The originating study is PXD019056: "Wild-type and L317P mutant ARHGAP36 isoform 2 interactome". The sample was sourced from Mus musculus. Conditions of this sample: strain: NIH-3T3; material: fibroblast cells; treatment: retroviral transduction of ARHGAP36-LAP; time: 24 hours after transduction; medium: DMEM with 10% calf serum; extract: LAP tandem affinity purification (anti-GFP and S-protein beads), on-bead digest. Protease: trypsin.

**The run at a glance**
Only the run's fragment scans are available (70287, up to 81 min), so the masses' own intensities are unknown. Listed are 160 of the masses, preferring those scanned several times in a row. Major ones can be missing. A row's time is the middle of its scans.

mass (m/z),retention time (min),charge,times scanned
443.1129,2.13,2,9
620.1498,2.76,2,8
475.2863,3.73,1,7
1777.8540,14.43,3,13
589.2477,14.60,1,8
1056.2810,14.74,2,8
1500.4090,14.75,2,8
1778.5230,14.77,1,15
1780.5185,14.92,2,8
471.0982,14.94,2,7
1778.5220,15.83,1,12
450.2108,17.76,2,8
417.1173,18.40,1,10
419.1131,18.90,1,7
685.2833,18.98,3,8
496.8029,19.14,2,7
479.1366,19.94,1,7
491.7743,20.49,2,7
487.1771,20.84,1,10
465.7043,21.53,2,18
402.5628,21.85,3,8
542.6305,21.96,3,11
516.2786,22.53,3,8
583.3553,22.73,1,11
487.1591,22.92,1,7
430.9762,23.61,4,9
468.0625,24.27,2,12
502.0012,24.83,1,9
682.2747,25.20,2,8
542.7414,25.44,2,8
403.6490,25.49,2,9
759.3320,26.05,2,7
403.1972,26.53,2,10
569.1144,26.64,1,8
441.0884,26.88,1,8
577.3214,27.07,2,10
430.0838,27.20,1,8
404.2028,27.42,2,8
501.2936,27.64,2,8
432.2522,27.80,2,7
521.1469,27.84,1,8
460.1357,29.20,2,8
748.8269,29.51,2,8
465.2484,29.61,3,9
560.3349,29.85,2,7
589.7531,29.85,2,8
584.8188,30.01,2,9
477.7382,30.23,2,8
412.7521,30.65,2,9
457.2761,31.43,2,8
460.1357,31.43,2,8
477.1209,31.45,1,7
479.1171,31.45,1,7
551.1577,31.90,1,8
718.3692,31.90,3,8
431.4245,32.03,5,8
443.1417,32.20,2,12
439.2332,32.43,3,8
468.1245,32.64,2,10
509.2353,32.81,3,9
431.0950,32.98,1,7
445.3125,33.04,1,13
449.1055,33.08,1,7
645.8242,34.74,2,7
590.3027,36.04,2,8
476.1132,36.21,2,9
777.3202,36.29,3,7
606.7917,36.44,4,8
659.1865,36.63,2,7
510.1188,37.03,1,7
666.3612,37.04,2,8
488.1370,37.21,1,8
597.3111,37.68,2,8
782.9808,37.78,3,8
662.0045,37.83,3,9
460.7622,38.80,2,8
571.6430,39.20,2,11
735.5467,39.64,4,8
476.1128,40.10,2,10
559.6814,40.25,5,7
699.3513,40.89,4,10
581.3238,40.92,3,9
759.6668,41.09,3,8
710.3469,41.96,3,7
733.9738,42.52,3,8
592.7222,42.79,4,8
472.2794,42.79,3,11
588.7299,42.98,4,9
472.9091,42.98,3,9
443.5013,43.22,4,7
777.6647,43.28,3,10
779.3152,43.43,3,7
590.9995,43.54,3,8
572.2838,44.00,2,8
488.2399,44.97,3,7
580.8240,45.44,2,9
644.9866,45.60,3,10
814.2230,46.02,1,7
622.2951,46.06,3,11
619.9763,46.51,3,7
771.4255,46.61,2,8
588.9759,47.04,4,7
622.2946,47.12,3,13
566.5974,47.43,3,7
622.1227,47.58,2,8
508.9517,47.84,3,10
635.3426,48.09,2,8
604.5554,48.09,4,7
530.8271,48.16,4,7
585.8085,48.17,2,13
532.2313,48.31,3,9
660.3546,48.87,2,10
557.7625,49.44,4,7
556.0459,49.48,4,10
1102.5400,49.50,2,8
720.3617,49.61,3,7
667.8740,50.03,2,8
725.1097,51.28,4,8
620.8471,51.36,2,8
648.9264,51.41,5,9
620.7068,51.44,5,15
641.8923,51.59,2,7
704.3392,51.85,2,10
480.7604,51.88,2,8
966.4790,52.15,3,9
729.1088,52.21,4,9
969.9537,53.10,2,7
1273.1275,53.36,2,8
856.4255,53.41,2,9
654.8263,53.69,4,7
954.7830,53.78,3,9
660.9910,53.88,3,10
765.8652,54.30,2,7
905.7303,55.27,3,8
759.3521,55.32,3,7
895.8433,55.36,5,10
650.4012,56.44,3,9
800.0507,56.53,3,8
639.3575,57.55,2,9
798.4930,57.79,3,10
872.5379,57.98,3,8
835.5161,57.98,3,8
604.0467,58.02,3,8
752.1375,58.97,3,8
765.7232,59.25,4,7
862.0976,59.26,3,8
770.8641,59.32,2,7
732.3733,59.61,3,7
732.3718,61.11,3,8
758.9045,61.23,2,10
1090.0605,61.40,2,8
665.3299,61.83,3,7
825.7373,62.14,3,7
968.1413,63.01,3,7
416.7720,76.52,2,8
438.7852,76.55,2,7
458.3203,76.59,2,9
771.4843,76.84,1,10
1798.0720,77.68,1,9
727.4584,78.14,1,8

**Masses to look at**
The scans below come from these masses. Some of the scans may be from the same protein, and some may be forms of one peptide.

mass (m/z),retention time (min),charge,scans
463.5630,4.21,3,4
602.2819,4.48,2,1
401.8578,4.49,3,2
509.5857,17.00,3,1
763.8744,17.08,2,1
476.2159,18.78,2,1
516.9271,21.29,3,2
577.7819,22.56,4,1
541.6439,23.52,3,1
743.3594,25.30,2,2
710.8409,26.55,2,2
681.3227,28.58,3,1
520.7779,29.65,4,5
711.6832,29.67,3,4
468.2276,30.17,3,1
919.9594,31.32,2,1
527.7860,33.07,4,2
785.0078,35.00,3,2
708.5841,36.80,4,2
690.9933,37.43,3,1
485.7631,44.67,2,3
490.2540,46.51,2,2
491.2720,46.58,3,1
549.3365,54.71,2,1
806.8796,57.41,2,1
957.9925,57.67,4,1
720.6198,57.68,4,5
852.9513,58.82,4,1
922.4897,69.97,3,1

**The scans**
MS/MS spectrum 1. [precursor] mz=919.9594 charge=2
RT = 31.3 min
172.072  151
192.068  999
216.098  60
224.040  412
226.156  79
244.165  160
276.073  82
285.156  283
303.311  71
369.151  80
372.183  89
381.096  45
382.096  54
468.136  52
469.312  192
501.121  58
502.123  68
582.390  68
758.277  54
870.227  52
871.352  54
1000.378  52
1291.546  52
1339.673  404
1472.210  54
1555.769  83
Best match: NGLSQPSEEEADIPKPK
ID confidence: 90%
Ions assigned: y2 +PK 244.165, y4 +PK 469.312, y5 +I 582.390, y12 1339.673, b2 +NG 172.072, b3 +L 285.156, b4 +S 372.183, y2-H2O 226.156

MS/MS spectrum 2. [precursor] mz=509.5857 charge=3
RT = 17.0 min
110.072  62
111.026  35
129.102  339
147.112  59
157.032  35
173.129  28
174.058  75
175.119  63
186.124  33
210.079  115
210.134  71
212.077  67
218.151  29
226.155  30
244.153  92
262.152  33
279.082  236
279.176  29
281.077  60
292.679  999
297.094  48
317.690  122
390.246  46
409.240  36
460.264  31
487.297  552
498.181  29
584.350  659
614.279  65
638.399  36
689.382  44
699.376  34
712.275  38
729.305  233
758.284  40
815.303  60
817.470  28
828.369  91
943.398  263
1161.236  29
Best match: KGPSEDDVDPPKSR
ID confidence: 99%
Ions assigned: y1 +R 175.119, y2 +S 262.152, y3 +K 390.246, y4 +P 487.297, y4^2 244.153, y5 +P 584.350, y5^2 292.679, y6 +D 699.376, b2 +KG 186.124, b6 614.279, b7 +D 729.305, b8 +V 828.369, b9 +D 943.398, b7-NH3 712.275, internal PK 226.155

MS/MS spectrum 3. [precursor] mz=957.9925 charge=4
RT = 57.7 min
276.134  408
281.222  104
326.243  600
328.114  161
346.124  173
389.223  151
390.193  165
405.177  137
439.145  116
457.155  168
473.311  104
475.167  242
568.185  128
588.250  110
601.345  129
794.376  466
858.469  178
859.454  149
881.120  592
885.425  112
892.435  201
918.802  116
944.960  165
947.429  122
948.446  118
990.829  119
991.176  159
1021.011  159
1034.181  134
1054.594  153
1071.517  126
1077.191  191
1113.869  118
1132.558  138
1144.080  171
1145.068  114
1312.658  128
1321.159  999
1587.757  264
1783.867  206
Best match: VLIFQEESEIPASVFVKEPVPSAAEGKEELADENK
ID confidence: 90%
Ions assigned: y3 +ENK 390.193, y8 947.429, y10 +GK 1132.558, y15 1587.757, y15^2 794.376, y17 +PV 1783.867, y17^2 892.435, y19^2 +KE 1021.011, y21^2 +FV 1144.080, y25^2 1321.159, y25^3 881.120, y26^3 +I 918.802, y28^3 +SE 990.829, b3 +VLI 326.243, b4 +F 473.311, b7 +QEE 859.454, y18-NH3^2 948.446, y25-NH3^2 1312.658, internal FQ 276.134, internal EES-H2O 328.114, internal EES 346.124, internal FQE 405.177, internal EESE 475.167

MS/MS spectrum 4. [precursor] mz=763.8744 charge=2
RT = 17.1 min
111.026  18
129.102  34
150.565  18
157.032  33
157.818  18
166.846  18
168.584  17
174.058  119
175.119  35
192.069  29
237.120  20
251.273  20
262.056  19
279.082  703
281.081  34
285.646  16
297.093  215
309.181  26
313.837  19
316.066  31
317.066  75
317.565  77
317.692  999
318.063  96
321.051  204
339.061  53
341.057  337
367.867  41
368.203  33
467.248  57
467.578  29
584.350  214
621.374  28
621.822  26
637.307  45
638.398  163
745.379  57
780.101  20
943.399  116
Same neutral mass as scan 2, in a different charge state and at about the same time. Recurring here: that scan's b9, y1 and y5.
Best match: KGPSEDDVDPPKSR
ID confidence: 60%
Ions assigned: y1 +R 175.119, y5 584.350, b9 943.399

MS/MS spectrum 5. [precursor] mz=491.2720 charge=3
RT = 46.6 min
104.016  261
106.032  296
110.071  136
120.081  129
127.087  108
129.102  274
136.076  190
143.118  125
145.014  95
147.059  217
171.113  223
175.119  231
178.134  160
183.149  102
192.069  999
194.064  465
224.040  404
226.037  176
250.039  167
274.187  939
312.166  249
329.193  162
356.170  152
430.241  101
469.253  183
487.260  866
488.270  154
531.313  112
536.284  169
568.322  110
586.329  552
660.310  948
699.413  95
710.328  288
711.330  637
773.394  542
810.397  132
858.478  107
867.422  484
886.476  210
Best match: MRSGIDILVGTPGR
ID confidence: 99%
Ions assigned: y1 +R 175.119, y3 +PG 329.193, y4 +T 430.241, y5 +G 487.260, y6 +V 586.329, y7 +L 699.413, b6 660.310, b7 +I 773.394, b8 +L 886.476, y3-NH3 312.166, y5-H2O 469.253, y6-H2O 568.322, a8 858.478

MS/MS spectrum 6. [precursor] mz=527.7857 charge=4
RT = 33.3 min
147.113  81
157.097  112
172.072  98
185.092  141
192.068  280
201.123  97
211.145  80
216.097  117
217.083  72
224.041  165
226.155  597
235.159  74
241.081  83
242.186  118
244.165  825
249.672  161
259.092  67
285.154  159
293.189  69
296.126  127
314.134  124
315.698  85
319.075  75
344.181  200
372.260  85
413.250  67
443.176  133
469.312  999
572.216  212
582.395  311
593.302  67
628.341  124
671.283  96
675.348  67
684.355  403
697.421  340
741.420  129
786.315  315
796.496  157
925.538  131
Best match: LKNGLSQPSEEEVDIPKPK
ID confidence: 99%
Ions assigned: y1 +K 147.113, y2 +P 244.165, y3 +K 372.260, y4 +P 469.312, y4^2 235.159, y5 +I 582.395, y6 +D 697.421, y7 +V 796.496, y8 +E 925.538, y12^2 684.355, b2 +LK 242.186, b4 +NG 413.250, b7 +LSQ 741.420, y2-H2O 226.155, y12-H2O^2 675.348, internal PS-CO 157.097, internal NG 172.072, internal PS 185.092, internal LS 201.123, internal IP 211.145, internal SQ 216.097, internal SE 217.083, internal EE-H2O 241.081, internal EE 259.092, internal NGL 285.154, internal PSE-H2O 296.126, internal PSE 314.134, internal PSEE 443.176, internal PSEEE 572.216, internal PSEEEV 671.283

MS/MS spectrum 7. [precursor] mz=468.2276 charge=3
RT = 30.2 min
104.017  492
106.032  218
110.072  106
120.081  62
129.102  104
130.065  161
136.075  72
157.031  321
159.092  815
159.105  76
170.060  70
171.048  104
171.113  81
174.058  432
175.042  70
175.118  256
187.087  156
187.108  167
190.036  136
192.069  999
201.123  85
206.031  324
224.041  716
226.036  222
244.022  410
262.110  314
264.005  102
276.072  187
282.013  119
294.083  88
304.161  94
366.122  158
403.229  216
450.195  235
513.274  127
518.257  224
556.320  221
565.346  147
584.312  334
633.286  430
Best match: IRDQAWDDVER
ID confidence: 99%
Ions assigned: y1 +R 175.118, y2 +E 304.161, y3 +V 403.229, y4 +D 518.257, y5 +D 633.286, b4 513.274, b5 +A 584.312, a5 556.320, imm(W) 159.092

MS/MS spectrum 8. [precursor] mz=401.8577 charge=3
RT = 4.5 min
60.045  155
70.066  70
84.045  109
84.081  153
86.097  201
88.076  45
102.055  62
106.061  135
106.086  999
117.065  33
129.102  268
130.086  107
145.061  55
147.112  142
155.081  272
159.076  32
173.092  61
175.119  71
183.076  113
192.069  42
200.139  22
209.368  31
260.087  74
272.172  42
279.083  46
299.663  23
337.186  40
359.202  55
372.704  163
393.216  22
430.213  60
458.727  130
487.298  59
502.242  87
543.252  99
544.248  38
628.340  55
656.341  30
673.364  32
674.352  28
Best match: EASGDAGEKSPR
ID confidence: 99%
Ions assigned: y1 +R 175.119, y2 +P 272.172, y3 +S 359.202, y4 +K 487.298, y6 +GE 673.364, y6^2 337.186, y7^2 +A 372.704, y8^2 +D 430.213, y9^2 +G 458.727, y10^2 +S 502.242, y6-NH3 656.341, b2-H2O 183.076, a1 102.055, a2 173.092, internal SGD 260.087, imm(S) 60.045, imm(P) 70.066, imm(E-H2O) 84.045, imm(K-NH3) 84.081

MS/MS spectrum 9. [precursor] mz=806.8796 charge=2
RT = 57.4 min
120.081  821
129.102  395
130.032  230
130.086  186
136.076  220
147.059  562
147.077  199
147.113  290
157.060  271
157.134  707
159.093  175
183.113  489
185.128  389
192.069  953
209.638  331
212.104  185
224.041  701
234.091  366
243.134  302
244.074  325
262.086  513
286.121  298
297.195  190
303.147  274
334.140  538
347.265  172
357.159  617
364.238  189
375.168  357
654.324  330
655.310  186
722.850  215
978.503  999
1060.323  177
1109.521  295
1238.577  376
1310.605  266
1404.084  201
Best match: C(pam)SIEMPNISYAWK
ID confidence: 90%
Ions assigned: y1 +K 147.113, y5 654.324, y8 +PNI 978.503, y10 +EM 1238.577, b2 +C(pam)S 262.086, b3 +I 375.168, y1-H2O 129.102, y1-NH3 130.086, b2-H2O 244.074, b3-H2O 357.159, a1 147.059, a2 234.091, imm(Y) 136.076, imm(W) 159.093

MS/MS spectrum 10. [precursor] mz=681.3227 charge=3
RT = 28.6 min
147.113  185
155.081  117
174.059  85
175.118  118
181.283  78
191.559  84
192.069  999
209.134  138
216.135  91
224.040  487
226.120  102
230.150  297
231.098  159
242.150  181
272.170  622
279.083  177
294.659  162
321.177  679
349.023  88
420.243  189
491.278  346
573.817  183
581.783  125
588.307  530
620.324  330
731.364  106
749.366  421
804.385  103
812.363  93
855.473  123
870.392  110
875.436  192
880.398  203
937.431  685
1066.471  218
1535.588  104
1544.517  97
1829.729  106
Best match: TKSKTEEATEGMEEAVSSK
ID confidence: 99%
Ions assigned: y1 +K 147.113, y3 +SS 321.177, y4 +V 420.243, y5 +A 491.278, y6 +E 620.324, y7 +E 749.366, y8 +M 880.398, y9 +G 937.431, y10 +E 1066.471, b2 +TK 230.150, b8 875.436, b11^2 +TEG 581.783, y2-H2O 216.135, y7-H2O 731.364, internal TE 231.098

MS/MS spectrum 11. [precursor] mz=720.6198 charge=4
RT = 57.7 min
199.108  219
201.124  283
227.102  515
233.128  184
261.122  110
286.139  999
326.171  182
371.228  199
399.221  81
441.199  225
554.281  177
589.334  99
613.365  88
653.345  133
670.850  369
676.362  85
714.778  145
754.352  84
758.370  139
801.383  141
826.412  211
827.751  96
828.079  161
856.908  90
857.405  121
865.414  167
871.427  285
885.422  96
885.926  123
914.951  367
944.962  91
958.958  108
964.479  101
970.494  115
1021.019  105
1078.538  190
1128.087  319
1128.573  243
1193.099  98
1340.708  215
Best match: GLDIPEVDLVVQSC(pam)PPKDVESYIHR
ID confidence: 90%
Ions assigned: y11 1340.708, y11^2 670.850, y13^2 +SC(pam) 801.383, y14^2 +Q 865.414, y15^2 +V 914.951, y16^2 +V 964.479, y17^2 +L 1021.019, y18^2 +D 1078.538, y19^2 +V 1128.087, y21^3 +PE 827.751, b3 +GLD 286.139, b4 +I 399.221, y9-H2O 1128.573, y14-NH3^2 856.908, a4 371.228, internal PE-CO 199.108, internal PE 227.102, internal DIP 326.171, internal PEVD 441.199, internal PEVDL 554.281, internal PEVDLV 653.345, y21^3 iso1 828.079, y14-NH3^2 iso1 857.405

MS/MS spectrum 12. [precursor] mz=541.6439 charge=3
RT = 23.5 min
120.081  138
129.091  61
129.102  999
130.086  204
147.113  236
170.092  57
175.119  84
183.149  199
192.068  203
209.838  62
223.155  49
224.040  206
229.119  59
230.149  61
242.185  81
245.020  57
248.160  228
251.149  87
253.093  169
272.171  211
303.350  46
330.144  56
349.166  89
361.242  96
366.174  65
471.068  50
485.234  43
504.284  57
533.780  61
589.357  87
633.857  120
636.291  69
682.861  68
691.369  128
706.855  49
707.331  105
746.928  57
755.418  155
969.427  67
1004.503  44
Best match: IKDHLQNGKLDLTK
ID confidence: 99%
Ions assigned: y1 +K 147.113, y2 +T 248.160, y3 +L 361.242, y5 +LD 589.357, y11^2 633.857, y12^2 +D 691.369, y13^2 +K 755.418, b2 +IK 242.185, y1-H2O 129.102, y1-NH3 130.086, y2-H2O 230.149, y12-NH3^2 682.861, internal DHL 366.174

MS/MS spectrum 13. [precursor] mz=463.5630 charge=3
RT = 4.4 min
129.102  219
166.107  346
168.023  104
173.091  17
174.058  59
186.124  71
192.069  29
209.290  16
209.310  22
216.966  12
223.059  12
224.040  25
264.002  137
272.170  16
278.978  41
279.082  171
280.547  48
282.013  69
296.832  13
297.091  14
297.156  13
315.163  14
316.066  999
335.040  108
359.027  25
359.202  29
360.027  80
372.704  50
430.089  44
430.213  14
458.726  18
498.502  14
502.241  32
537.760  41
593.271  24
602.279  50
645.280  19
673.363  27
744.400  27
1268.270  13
Against scan 8, this peptide measures about 185.12 Da heavier. Shared peaks include that scan's y2, y3, y6, y7^2, y8^2, y9^2 and y10^2.
Best match: GKEASGDAGEKSPR
ID confidence: 90%
Ions assigned: y2 +PR 272.170, y3 +S 359.202, y6 +GEK 673.363, y7 +A 744.400, y7^2 372.704, y8^2 +D 430.213, y9^2 +G 458.726, y10^2 +S 502.241, y11^2 +A 537.760, y12^2 +E 602.279, b2 +GK 186.124, b3 +E 315.163, b7 645.280, y12-H2O^2 593.271, b3-H2O 297.156

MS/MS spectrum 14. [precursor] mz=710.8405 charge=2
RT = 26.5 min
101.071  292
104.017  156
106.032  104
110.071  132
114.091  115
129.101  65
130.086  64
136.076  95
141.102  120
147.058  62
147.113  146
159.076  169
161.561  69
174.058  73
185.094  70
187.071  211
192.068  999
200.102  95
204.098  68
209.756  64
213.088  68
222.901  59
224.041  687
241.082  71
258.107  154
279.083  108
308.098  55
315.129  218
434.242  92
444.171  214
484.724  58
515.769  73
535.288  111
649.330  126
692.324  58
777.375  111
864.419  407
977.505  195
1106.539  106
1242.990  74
Best match: DAQELSQNTC(pam)IK
ID confidence: 99%
Ions assigned: y1 +K 147.113, y3 +C(pam)I 434.242, y4 +T 535.288, y5 +N 649.330, y7 +SQ 864.419, y8 +L 977.505, y9 +E 1106.539, b2 +DA 187.071, b3 +Q 315.129, b4 +E 444.171, y1-H2O 129.101, y1-NH3 130.086, a2 159.076, imm(Q) 101.071

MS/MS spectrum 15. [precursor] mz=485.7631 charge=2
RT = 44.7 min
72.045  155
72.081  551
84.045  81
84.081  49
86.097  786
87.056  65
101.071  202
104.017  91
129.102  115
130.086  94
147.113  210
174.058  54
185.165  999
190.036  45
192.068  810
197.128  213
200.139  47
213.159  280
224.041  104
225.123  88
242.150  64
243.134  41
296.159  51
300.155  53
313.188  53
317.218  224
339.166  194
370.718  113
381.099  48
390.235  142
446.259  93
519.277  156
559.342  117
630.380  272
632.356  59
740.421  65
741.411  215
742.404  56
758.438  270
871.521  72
Best match: (pyro)-QINLEGSVK
ID confidence: 99%
Ions assigned: y1 +K 147.113, y4 +GSV 390.235, y5 +E 519.277, y6 +L 632.356, b2 +(pyro)-QI 225.123, b3 +N 339.166, y1-H2O 129.102, y1-NH3 130.086, a1 84.045, a2 197.128, internal LEG 300.155, imm(V) 72.081, imm(K-NH3) 84.081, imm(L/I) 86.097, imm(N) 87.056, imm(Q) 101.071
Probable co-eluting peptide: VLQALEGLK (2+, m/z 485.80): b2 213.159, y3 317.218, y4 446.259, y5 559.342, y6 630.380, y7 758.438, y8 871.521

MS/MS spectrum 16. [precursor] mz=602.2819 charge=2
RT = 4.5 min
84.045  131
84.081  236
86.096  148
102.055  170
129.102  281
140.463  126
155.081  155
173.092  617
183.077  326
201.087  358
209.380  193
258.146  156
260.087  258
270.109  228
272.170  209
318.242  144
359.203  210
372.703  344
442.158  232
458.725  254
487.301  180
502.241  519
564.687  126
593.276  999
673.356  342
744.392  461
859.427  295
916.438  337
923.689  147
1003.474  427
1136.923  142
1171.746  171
Same neutral mass as scan 8, in a different charge state and at about the same time. The peaks in common include that scan's y2, y3, y4, y6, y7^2, y9^2 and y10^2.
Best match: EASGDAGEKSPR
ID confidence: 99%
Ions assigned: y2 +PR 272.170, y3 +S 359.203, y4 +K 487.301, y6 +GE 673.356, y7 +A 744.392, y7^2 372.703, y8 +D 859.427, y9 +G 916.438, y9^2 458.725, y10 +S 1003.474, y10^2 502.241, b2 +EA 201.087, b2-H2O 183.077, b3-H2O 270.109, b5-H2O 442.158, a1 102.055, a2 173.092, p-H2O^2 593.276, internal SGD 260.087, imm(E-H2O) 84.045, imm(K-NH3) 84.081

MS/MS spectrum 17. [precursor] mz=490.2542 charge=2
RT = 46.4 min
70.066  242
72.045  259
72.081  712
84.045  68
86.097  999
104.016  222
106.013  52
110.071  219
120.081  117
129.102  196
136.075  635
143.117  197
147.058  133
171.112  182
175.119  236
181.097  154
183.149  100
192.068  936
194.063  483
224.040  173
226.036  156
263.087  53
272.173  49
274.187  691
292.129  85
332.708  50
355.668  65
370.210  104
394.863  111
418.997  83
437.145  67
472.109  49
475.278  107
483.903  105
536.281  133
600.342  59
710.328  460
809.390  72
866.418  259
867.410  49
Best match: LGVC(pam)FDVR
ID confidence: 99%
Ions assigned: y1 +R 175.119, y2 +V 274.187, y4 +FD 536.281, y5 +C(pam) 710.328, y5^2 355.668, y6 +V 809.390, y7 +G 866.418, b2 +LG 171.112, a2 143.117, internal C(pam)FD 437.145, imm(V) 72.081, imm(L/I) 86.097, imm(F) 120.081

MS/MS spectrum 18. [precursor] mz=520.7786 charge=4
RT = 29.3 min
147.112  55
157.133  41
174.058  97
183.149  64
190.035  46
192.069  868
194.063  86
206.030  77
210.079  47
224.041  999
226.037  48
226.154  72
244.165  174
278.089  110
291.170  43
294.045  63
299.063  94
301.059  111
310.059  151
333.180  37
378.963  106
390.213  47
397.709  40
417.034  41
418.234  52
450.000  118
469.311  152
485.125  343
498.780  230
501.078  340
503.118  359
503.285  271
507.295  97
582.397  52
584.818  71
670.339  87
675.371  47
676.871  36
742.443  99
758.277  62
Relative to scan 1, the neutral mass is about 241.18 Da heavier. Recurring here: that scan's y2, y4 and y5.
Best match: LKNGLSQPSEEEADIPKPK
ID confidence: 90%
Ions assigned: y1 +K 147.112, y2 +P 244.165, y4 +PK 469.311, y5 +I 582.397, y12^2 670.339, y2-H2O 226.154

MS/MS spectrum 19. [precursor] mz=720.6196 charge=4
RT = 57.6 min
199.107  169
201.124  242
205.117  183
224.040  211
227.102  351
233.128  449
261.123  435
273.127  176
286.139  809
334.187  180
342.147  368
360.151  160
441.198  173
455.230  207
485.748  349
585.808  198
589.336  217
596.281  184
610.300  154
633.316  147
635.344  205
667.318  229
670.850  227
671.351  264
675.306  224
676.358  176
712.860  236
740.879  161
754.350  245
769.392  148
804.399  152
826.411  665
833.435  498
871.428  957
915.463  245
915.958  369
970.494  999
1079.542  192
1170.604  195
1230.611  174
Best match: GLDIPEVDLVVQSC(pam)PPKDVESYIHR
ID confidence: 60%
Ions assigned: y6 804.399, y11^2 670.850, y15^3 610.300, b3 +GLD 286.139, y11^2 iso1 671.351
Probable co-eluting peptide: TTQANKHIIVAC(pam)EGNPYVPVHFDASV (4+, m/z 721.11): y2 205.117, y6 675.306, y8 871.428, y9 970.494, y11 1230.611

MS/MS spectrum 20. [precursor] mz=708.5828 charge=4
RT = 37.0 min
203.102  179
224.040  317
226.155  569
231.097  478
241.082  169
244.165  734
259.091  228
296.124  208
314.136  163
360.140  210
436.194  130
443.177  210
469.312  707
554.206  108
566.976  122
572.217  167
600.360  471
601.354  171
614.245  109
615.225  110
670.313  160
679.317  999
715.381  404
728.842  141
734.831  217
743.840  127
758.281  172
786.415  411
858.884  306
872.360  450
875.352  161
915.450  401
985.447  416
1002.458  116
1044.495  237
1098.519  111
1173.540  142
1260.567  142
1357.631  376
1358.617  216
Best match: QADSETKEIITEEPSEEEADMPKPK
ID confidence: 99%
Ions assigned: y2 +PK 244.165, y4 +PK 469.312, y5 +M 600.360, y6 +D 715.381, y7 +A 786.415, y8 +E 915.450, y9 +E 1044.495, y10 +E 1173.540, y11 +S 1260.567, y12 +P 1357.631, y12^2 679.317, y13^2 +E 743.840, y15^2 +TE 858.884, b9 1002.458, y2-H2O 226.155, y12-H2O^2 670.313, y13-H2O^2 734.831, b6-H2O 614.245, b6-NH3 615.225, b8-NH3 872.360, b8-H2O^2 436.194, b9-NH3 985.447, b10-NH3 1098.519, b13-H2O^2 728.842, internal ET-CO 203.102, internal ET 231.097, internal EE-H2O 241.082, internal EE 259.091, internal EPS-H2O 296.124, internal EPS 314.136, internal TEE 360.140, internal EEPS 443.177, internal PSEEE 572.217

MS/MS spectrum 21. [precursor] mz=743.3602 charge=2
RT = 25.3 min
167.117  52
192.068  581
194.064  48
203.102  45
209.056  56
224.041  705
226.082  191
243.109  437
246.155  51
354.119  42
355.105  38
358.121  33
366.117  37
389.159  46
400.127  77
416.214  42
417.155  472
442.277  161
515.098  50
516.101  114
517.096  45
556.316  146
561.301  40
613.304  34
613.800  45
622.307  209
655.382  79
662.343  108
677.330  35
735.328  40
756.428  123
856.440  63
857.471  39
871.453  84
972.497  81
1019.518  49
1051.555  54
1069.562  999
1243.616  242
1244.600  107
Best match: NQC(pam)PTDTVNPVAR
ID confidence: 99%
Ions assigned: y2 +AR 246.155, y4 +PV 442.277, y5 +N 556.316, y6 +V 655.382, y7 +T 756.428, y8 +D 871.453, y9 +T 972.497, y10 +P 1069.562, y11 +C(pam) 1243.616, y11^2 622.307, b2 +NQ 243.109, b3 +C(pam) 417.155, y10-H2O 1051.555, y11-H2O^2 613.304, y11-NH3^2 613.800, y12-H2O^2 677.330, b2-NH3 226.082, b3-NH3 400.127, a3 389.159

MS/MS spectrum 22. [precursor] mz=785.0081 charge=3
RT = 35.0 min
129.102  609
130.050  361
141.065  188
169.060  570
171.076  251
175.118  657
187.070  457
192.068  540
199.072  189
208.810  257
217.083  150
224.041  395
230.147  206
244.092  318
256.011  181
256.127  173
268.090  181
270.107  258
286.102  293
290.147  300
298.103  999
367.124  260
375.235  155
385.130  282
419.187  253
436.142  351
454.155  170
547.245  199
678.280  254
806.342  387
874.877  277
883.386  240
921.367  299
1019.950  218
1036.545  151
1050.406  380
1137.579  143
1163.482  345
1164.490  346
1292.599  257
Best match: EGESSVENETKLEDQMQEDR
ID confidence: 99%
Ions assigned: y1 +R 175.118, y2 +D 290.147, y3 +E 419.187, y4 +Q 547.245, y5 +M 678.280, y6 +Q 806.342, y7 +D 921.367, y8 +E 1050.406, b2 +EG 187.070, b2-H2O 169.060, b3-H2O 298.103, b4-H2O 385.130, internal ES-H2O 199.072, internal ES 217.083, internal TK 230.147, internal EN 244.092

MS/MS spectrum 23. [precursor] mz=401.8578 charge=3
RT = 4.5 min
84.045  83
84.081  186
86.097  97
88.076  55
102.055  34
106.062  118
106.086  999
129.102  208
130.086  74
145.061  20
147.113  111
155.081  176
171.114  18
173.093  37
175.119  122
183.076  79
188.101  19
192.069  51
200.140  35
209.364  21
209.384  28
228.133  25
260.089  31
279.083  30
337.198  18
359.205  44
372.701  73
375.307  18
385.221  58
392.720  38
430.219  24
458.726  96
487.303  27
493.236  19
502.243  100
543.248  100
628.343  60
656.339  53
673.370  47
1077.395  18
Same precursor as scan 8 and at about the same time. The peaks in common include scan 8's y1, y3, y4, y6, y7^2, y8^2, y9^2 and y10^2.
Best match: EASGDAGEKSPR
ID confidence: 99%
Ions assigned: y1 +R 175.119, y3 +SP 359.205, y4 +K 487.303, y6 +GE 673.370, y7^2 +A 372.701, y8^2 +D 430.219, y9^2 +G 458.726, y10^2 +S 502.243, y6-NH3 656.339, y10-H2O^2 493.236, b2-H2O 183.076, a1 102.055, a2 173.093, internal SGD 260.089, imm(E-H2O) 84.045, imm(K-NH3) 84.081

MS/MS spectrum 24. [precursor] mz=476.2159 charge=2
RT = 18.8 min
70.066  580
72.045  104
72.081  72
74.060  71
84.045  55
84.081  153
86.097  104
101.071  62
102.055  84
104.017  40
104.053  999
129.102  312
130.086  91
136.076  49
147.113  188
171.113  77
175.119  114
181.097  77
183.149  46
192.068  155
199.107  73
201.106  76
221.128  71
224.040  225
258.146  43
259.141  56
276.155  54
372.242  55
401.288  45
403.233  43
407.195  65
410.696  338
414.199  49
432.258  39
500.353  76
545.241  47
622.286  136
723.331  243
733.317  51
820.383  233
Best match: MPTSQMEK
ID confidence: 99%
Ions assigned: y1 +K 147.113, y2 +E 276.155, y3 +M 407.195, y5 +SQ 622.286, y6 +T 723.331, y7 +P 820.383, y7^2 410.696, b5 545.241, y1-H2O 129.102, y1-NH3 130.086, y2-H2O 258.146, a2 201.106, internal PT-CO 171.113, internal PT-H2O 181.097, internal PT 199.107, internal PTSQ 414.199, imm(P) 70.066, imm(T) 74.060, imm(E-H2O) 84.045, imm(K-NH3) 84.081, imm(Q) 101.071, imm(E) 102.055, imm(M) 104.053

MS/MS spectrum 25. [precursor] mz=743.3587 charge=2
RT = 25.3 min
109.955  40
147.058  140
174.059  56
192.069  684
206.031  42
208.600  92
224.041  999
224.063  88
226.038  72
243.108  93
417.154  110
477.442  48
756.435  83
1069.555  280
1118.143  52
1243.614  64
Same precursor as scan 21 and at about the same time. The peaks in common include that scan's b2, b3, y7, y10 and y11.
Best match: NQC(pam)PTDTVNPVAR
ID confidence: 90%
Ions assigned: y7 756.435, y10 +PTD 1069.555, y11 +C(pam) 1243.614, b2 +NQ 243.108, b3 +C(pam) 417.154

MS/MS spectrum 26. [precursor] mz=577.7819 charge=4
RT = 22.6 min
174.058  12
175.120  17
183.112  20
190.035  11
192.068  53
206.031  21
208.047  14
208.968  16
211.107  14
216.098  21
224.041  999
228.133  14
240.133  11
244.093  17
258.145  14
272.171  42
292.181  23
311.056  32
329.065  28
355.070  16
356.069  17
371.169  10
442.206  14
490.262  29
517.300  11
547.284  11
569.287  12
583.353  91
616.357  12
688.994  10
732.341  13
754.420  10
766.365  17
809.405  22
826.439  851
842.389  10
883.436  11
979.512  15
Best match: LNQQKTEEEDNPEHVEIQK
ID confidence: 90%
Ions assigned: y4 517.300, y5 +V 616.357, y8 +PEH 979.512, y8^2 490.262, y9^2 +N 547.284, y18^3 732.341, b2 +LN 228.133, y2-NH3 258.145, b2-NH3 211.107

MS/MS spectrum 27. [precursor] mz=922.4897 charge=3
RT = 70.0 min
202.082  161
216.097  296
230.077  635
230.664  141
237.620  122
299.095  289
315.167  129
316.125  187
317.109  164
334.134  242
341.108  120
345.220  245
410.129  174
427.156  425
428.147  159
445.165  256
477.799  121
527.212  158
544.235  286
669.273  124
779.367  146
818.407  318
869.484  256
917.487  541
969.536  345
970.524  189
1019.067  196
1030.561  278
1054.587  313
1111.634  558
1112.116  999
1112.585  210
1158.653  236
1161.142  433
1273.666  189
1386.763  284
Best match: DNSQVNAVTVHTLLDKLVNMLDAVR
ID confidence: 99%
Ions assigned: y3 +AVR 345.220, y7 818.407, y8 +V 917.487, y9 +L 1030.561, y10 +K 1158.653, y11 +D 1273.666, y12 +L 1386.763, y15^2 +HTL 869.484, y17^2 +TV 969.536, y18^2 +V 1019.067, y19^2 +A 1054.587, y20^2 +N 1111.634, y21^2 +V 1161.142, b2 +DN 230.077, b3 +S 317.109, b4 +Q 445.165, b5 +V 544.235, b3-H2O 299.095, b4-H2O 427.156, b4-NH3 428.147, b5-NH3 527.212, a2 202.082, internal SQ 216.097

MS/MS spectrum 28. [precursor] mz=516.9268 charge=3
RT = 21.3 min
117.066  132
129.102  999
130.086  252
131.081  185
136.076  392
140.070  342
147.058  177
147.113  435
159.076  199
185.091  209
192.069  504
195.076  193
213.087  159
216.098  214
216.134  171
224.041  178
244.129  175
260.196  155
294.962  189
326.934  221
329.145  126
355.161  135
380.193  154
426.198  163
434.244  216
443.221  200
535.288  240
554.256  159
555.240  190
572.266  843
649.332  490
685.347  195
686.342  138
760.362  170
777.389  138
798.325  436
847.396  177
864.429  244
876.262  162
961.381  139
Compared with scan 14, the neutral mass is about 128.09 Da heavier. The peaks in common include scan 14's y1, y3, y4, y5 and y7. Moved by the same mass: scan 14's b3 to 443.221 (b4 here), b4 to 572.266 (b5 here).
Best match: KDAQELSQNTC(pam)IK
ID confidence: 99%
Ions assigned: y1 +K 147.113, y2 +I 260.196, y3 +C(pam) 434.244, y4 +T 535.288, y5 +N 649.332, y6 +Q 777.389, y7 +S 864.429, b2 +KD 244.129, b4 +AQ 443.221, b5 +E 572.266, b6 +L 685.347, y1-H2O 129.102, y1-NH3 130.086, y6-NH3 760.362, y6-H2O^2 380.193, y7-NH3 847.396, b4-NH3 426.198, b5-H2O 554.256, b5-NH3 555.240, a2 216.134, internal SQ 216.098, internal AQE 329.145

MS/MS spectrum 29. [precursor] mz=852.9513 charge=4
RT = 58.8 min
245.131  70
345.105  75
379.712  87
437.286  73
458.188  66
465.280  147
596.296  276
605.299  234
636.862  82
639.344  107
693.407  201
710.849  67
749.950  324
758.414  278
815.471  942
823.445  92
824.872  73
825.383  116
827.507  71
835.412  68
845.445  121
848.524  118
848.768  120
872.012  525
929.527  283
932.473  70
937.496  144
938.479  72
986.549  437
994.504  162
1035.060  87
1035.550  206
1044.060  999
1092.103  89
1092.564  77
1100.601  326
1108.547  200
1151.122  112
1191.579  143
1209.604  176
Best match: unknown

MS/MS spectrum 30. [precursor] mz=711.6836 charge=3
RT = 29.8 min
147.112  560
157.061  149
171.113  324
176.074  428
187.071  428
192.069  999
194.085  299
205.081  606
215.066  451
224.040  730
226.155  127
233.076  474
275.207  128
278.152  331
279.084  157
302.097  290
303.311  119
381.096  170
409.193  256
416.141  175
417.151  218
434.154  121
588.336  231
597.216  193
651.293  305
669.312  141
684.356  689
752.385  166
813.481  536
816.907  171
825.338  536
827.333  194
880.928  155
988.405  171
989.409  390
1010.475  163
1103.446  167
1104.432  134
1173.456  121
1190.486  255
Best match: LGSDGAEESMETLPKPSEKK
ID confidence: 90%
Ions assigned: y1 +K 147.112, y2 +K 275.207, y5 +PSE 588.336, y7 +PK 813.481, y13^2 752.385, y14^2 +E 816.907, y16^2 +GA 880.928, y19^2 +GSD 1010.475, b2 +LG 171.113

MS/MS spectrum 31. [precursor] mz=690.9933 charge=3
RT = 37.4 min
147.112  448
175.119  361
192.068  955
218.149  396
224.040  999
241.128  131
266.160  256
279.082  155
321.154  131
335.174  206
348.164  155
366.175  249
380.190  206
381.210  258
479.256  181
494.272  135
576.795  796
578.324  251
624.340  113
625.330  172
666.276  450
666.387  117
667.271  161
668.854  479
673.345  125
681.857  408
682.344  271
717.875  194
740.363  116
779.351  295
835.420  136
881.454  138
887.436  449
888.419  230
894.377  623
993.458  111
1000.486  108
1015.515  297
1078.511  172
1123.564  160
Best match: LEHVVQEENVDISEDGMK
ID confidence: 99%
Ions assigned: y1 +K 147.112, y3 +GM 335.174, y6 +SED 666.276, y7 +I 779.351, y8 +D 894.377, y9 +V 993.458, b3 +LEH 380.190, b4 +V 479.256, b5 +V 578.324, b7 +QE 835.420, b9 +EN 1078.511, b16-H2O^2 888.419, internal EHV-H2O 348.164, internal EHV 366.175

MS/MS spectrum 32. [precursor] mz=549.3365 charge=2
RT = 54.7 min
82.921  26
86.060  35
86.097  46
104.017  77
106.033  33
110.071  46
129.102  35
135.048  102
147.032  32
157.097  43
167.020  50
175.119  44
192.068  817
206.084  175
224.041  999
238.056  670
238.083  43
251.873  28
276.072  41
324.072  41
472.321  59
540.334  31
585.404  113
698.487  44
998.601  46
Best match: VGDQILLAIR
ID confidence: 90%
Ions assigned: y1 +R 175.119, y4 +LAI 472.321, y5 +L 585.404, y6 +I 698.487, y9 +GDQ 998.601, b2 +VG 157.097, a2 129.102, p-H2O^2 540.334, imm(L/I) 86.097

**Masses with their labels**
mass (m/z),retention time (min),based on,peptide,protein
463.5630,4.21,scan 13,GKEASGDAGEKSPR,Ddx21
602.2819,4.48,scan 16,EASGDAGEKSPR,Ddx21
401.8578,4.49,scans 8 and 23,EASGDAGEKSPR,Ddx21
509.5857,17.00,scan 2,KGPSEDDVDPPKSR,Ddx21
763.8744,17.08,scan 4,KGPSEDDVDPPKSR (uncertain),"Ddx21, if the peptide is right"
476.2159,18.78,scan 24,MPTSQMEK,Grb10
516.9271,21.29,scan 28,KDAQELSQNTC(pam)IK,Ddx21
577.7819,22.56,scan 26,LNQQKTEEEDNPEHVEIQK,Mphosph10
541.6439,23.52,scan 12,IKDHLQNGKLDLTK,Ddx21
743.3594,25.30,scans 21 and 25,NQC(pam)PTDTVNPVAR,Grb10
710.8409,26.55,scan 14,DAQELSQNTC(pam)IK,Ddx21
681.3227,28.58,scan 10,TKSKTEEATEGMEEAVSSK,Ddx21
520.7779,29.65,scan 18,LKNGLSQPSEEEADIPKPK,Ddx21
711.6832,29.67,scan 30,LGSDGAEESMETLPKPSEKK,Ddx21
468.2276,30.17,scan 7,IRDQAWDDVER,Mphosph10
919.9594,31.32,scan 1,NGLSQPSEEEADIPKPK,Ddx21
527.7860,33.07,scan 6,LKNGLSQPSEEEVDIPKPK,Ddx21
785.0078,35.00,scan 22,EGESSVENETKLEDQMQEDR,Cavin2
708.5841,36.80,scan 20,QADSETKEIITEEPSEEEADMPKPK,Ddx21
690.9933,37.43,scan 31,LEHVVQEENVDISEDGMK,Rfc5
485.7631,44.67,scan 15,(pyro)-QINLEGSVK,Cavin2
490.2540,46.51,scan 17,LGVC(pam)FDVR,Ddx21
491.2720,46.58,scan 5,MRSGIDILVGTPGR,Ddx21
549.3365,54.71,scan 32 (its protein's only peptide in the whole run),VGDQILLAIR,Mrpl14 (rests on one peptide)
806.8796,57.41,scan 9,C(pam)SIEMPNISYAWK,Ddx21
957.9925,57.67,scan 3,VLIFQEESEIPASVFVKEPVPSAAEGKEELADENK,Cavin2
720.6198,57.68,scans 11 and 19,GLDIPEVDLVVQSC(pam)PPKDVESYIHR,Ddx21
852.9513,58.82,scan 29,unassigned,-
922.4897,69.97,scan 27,DNSQVNAVTVHTLLDKLVNMLDAVR,Cavin2

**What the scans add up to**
- Scans 1, 2, 5, 6, 8, 9, 10, 11, 12, 13, 14, 16, 17, 18, 20, 23, 28 and 30: 16 peptides of Nucleolar RNA helicase 2 (Ddx21, Q9JIK5). These scans cover residues 11-30, 36-54, 61-74, 104-128, 147-165, 184-202, 207-220, 377-404, 521-533, 572-596, 715-727 and 751-758 of its 851 residues. Scans 4 and 19 may belong here too.
- Scans 3, 15, 22 and 27: 4 peptides of Caveolae-associated protein 2 (Cavin2, Q63918). These scans cover residues 49-73, 83-91, 157-191 and 304-323 of its 418 residues.
- Scans 7 and 26: 2 peptides of U3 small nucleolar ribonucleoprotein protein MPP10 (Mphosph10, Q810V0). These scans cover residues 434-444 and 481-499 of its 681 residues.
- Scans 21, 24 and 25: 2 peptides of Growth factor receptor-bound protein 10 (Grb10, Q60760). These scans cover residues 171-191 of its 621 residues.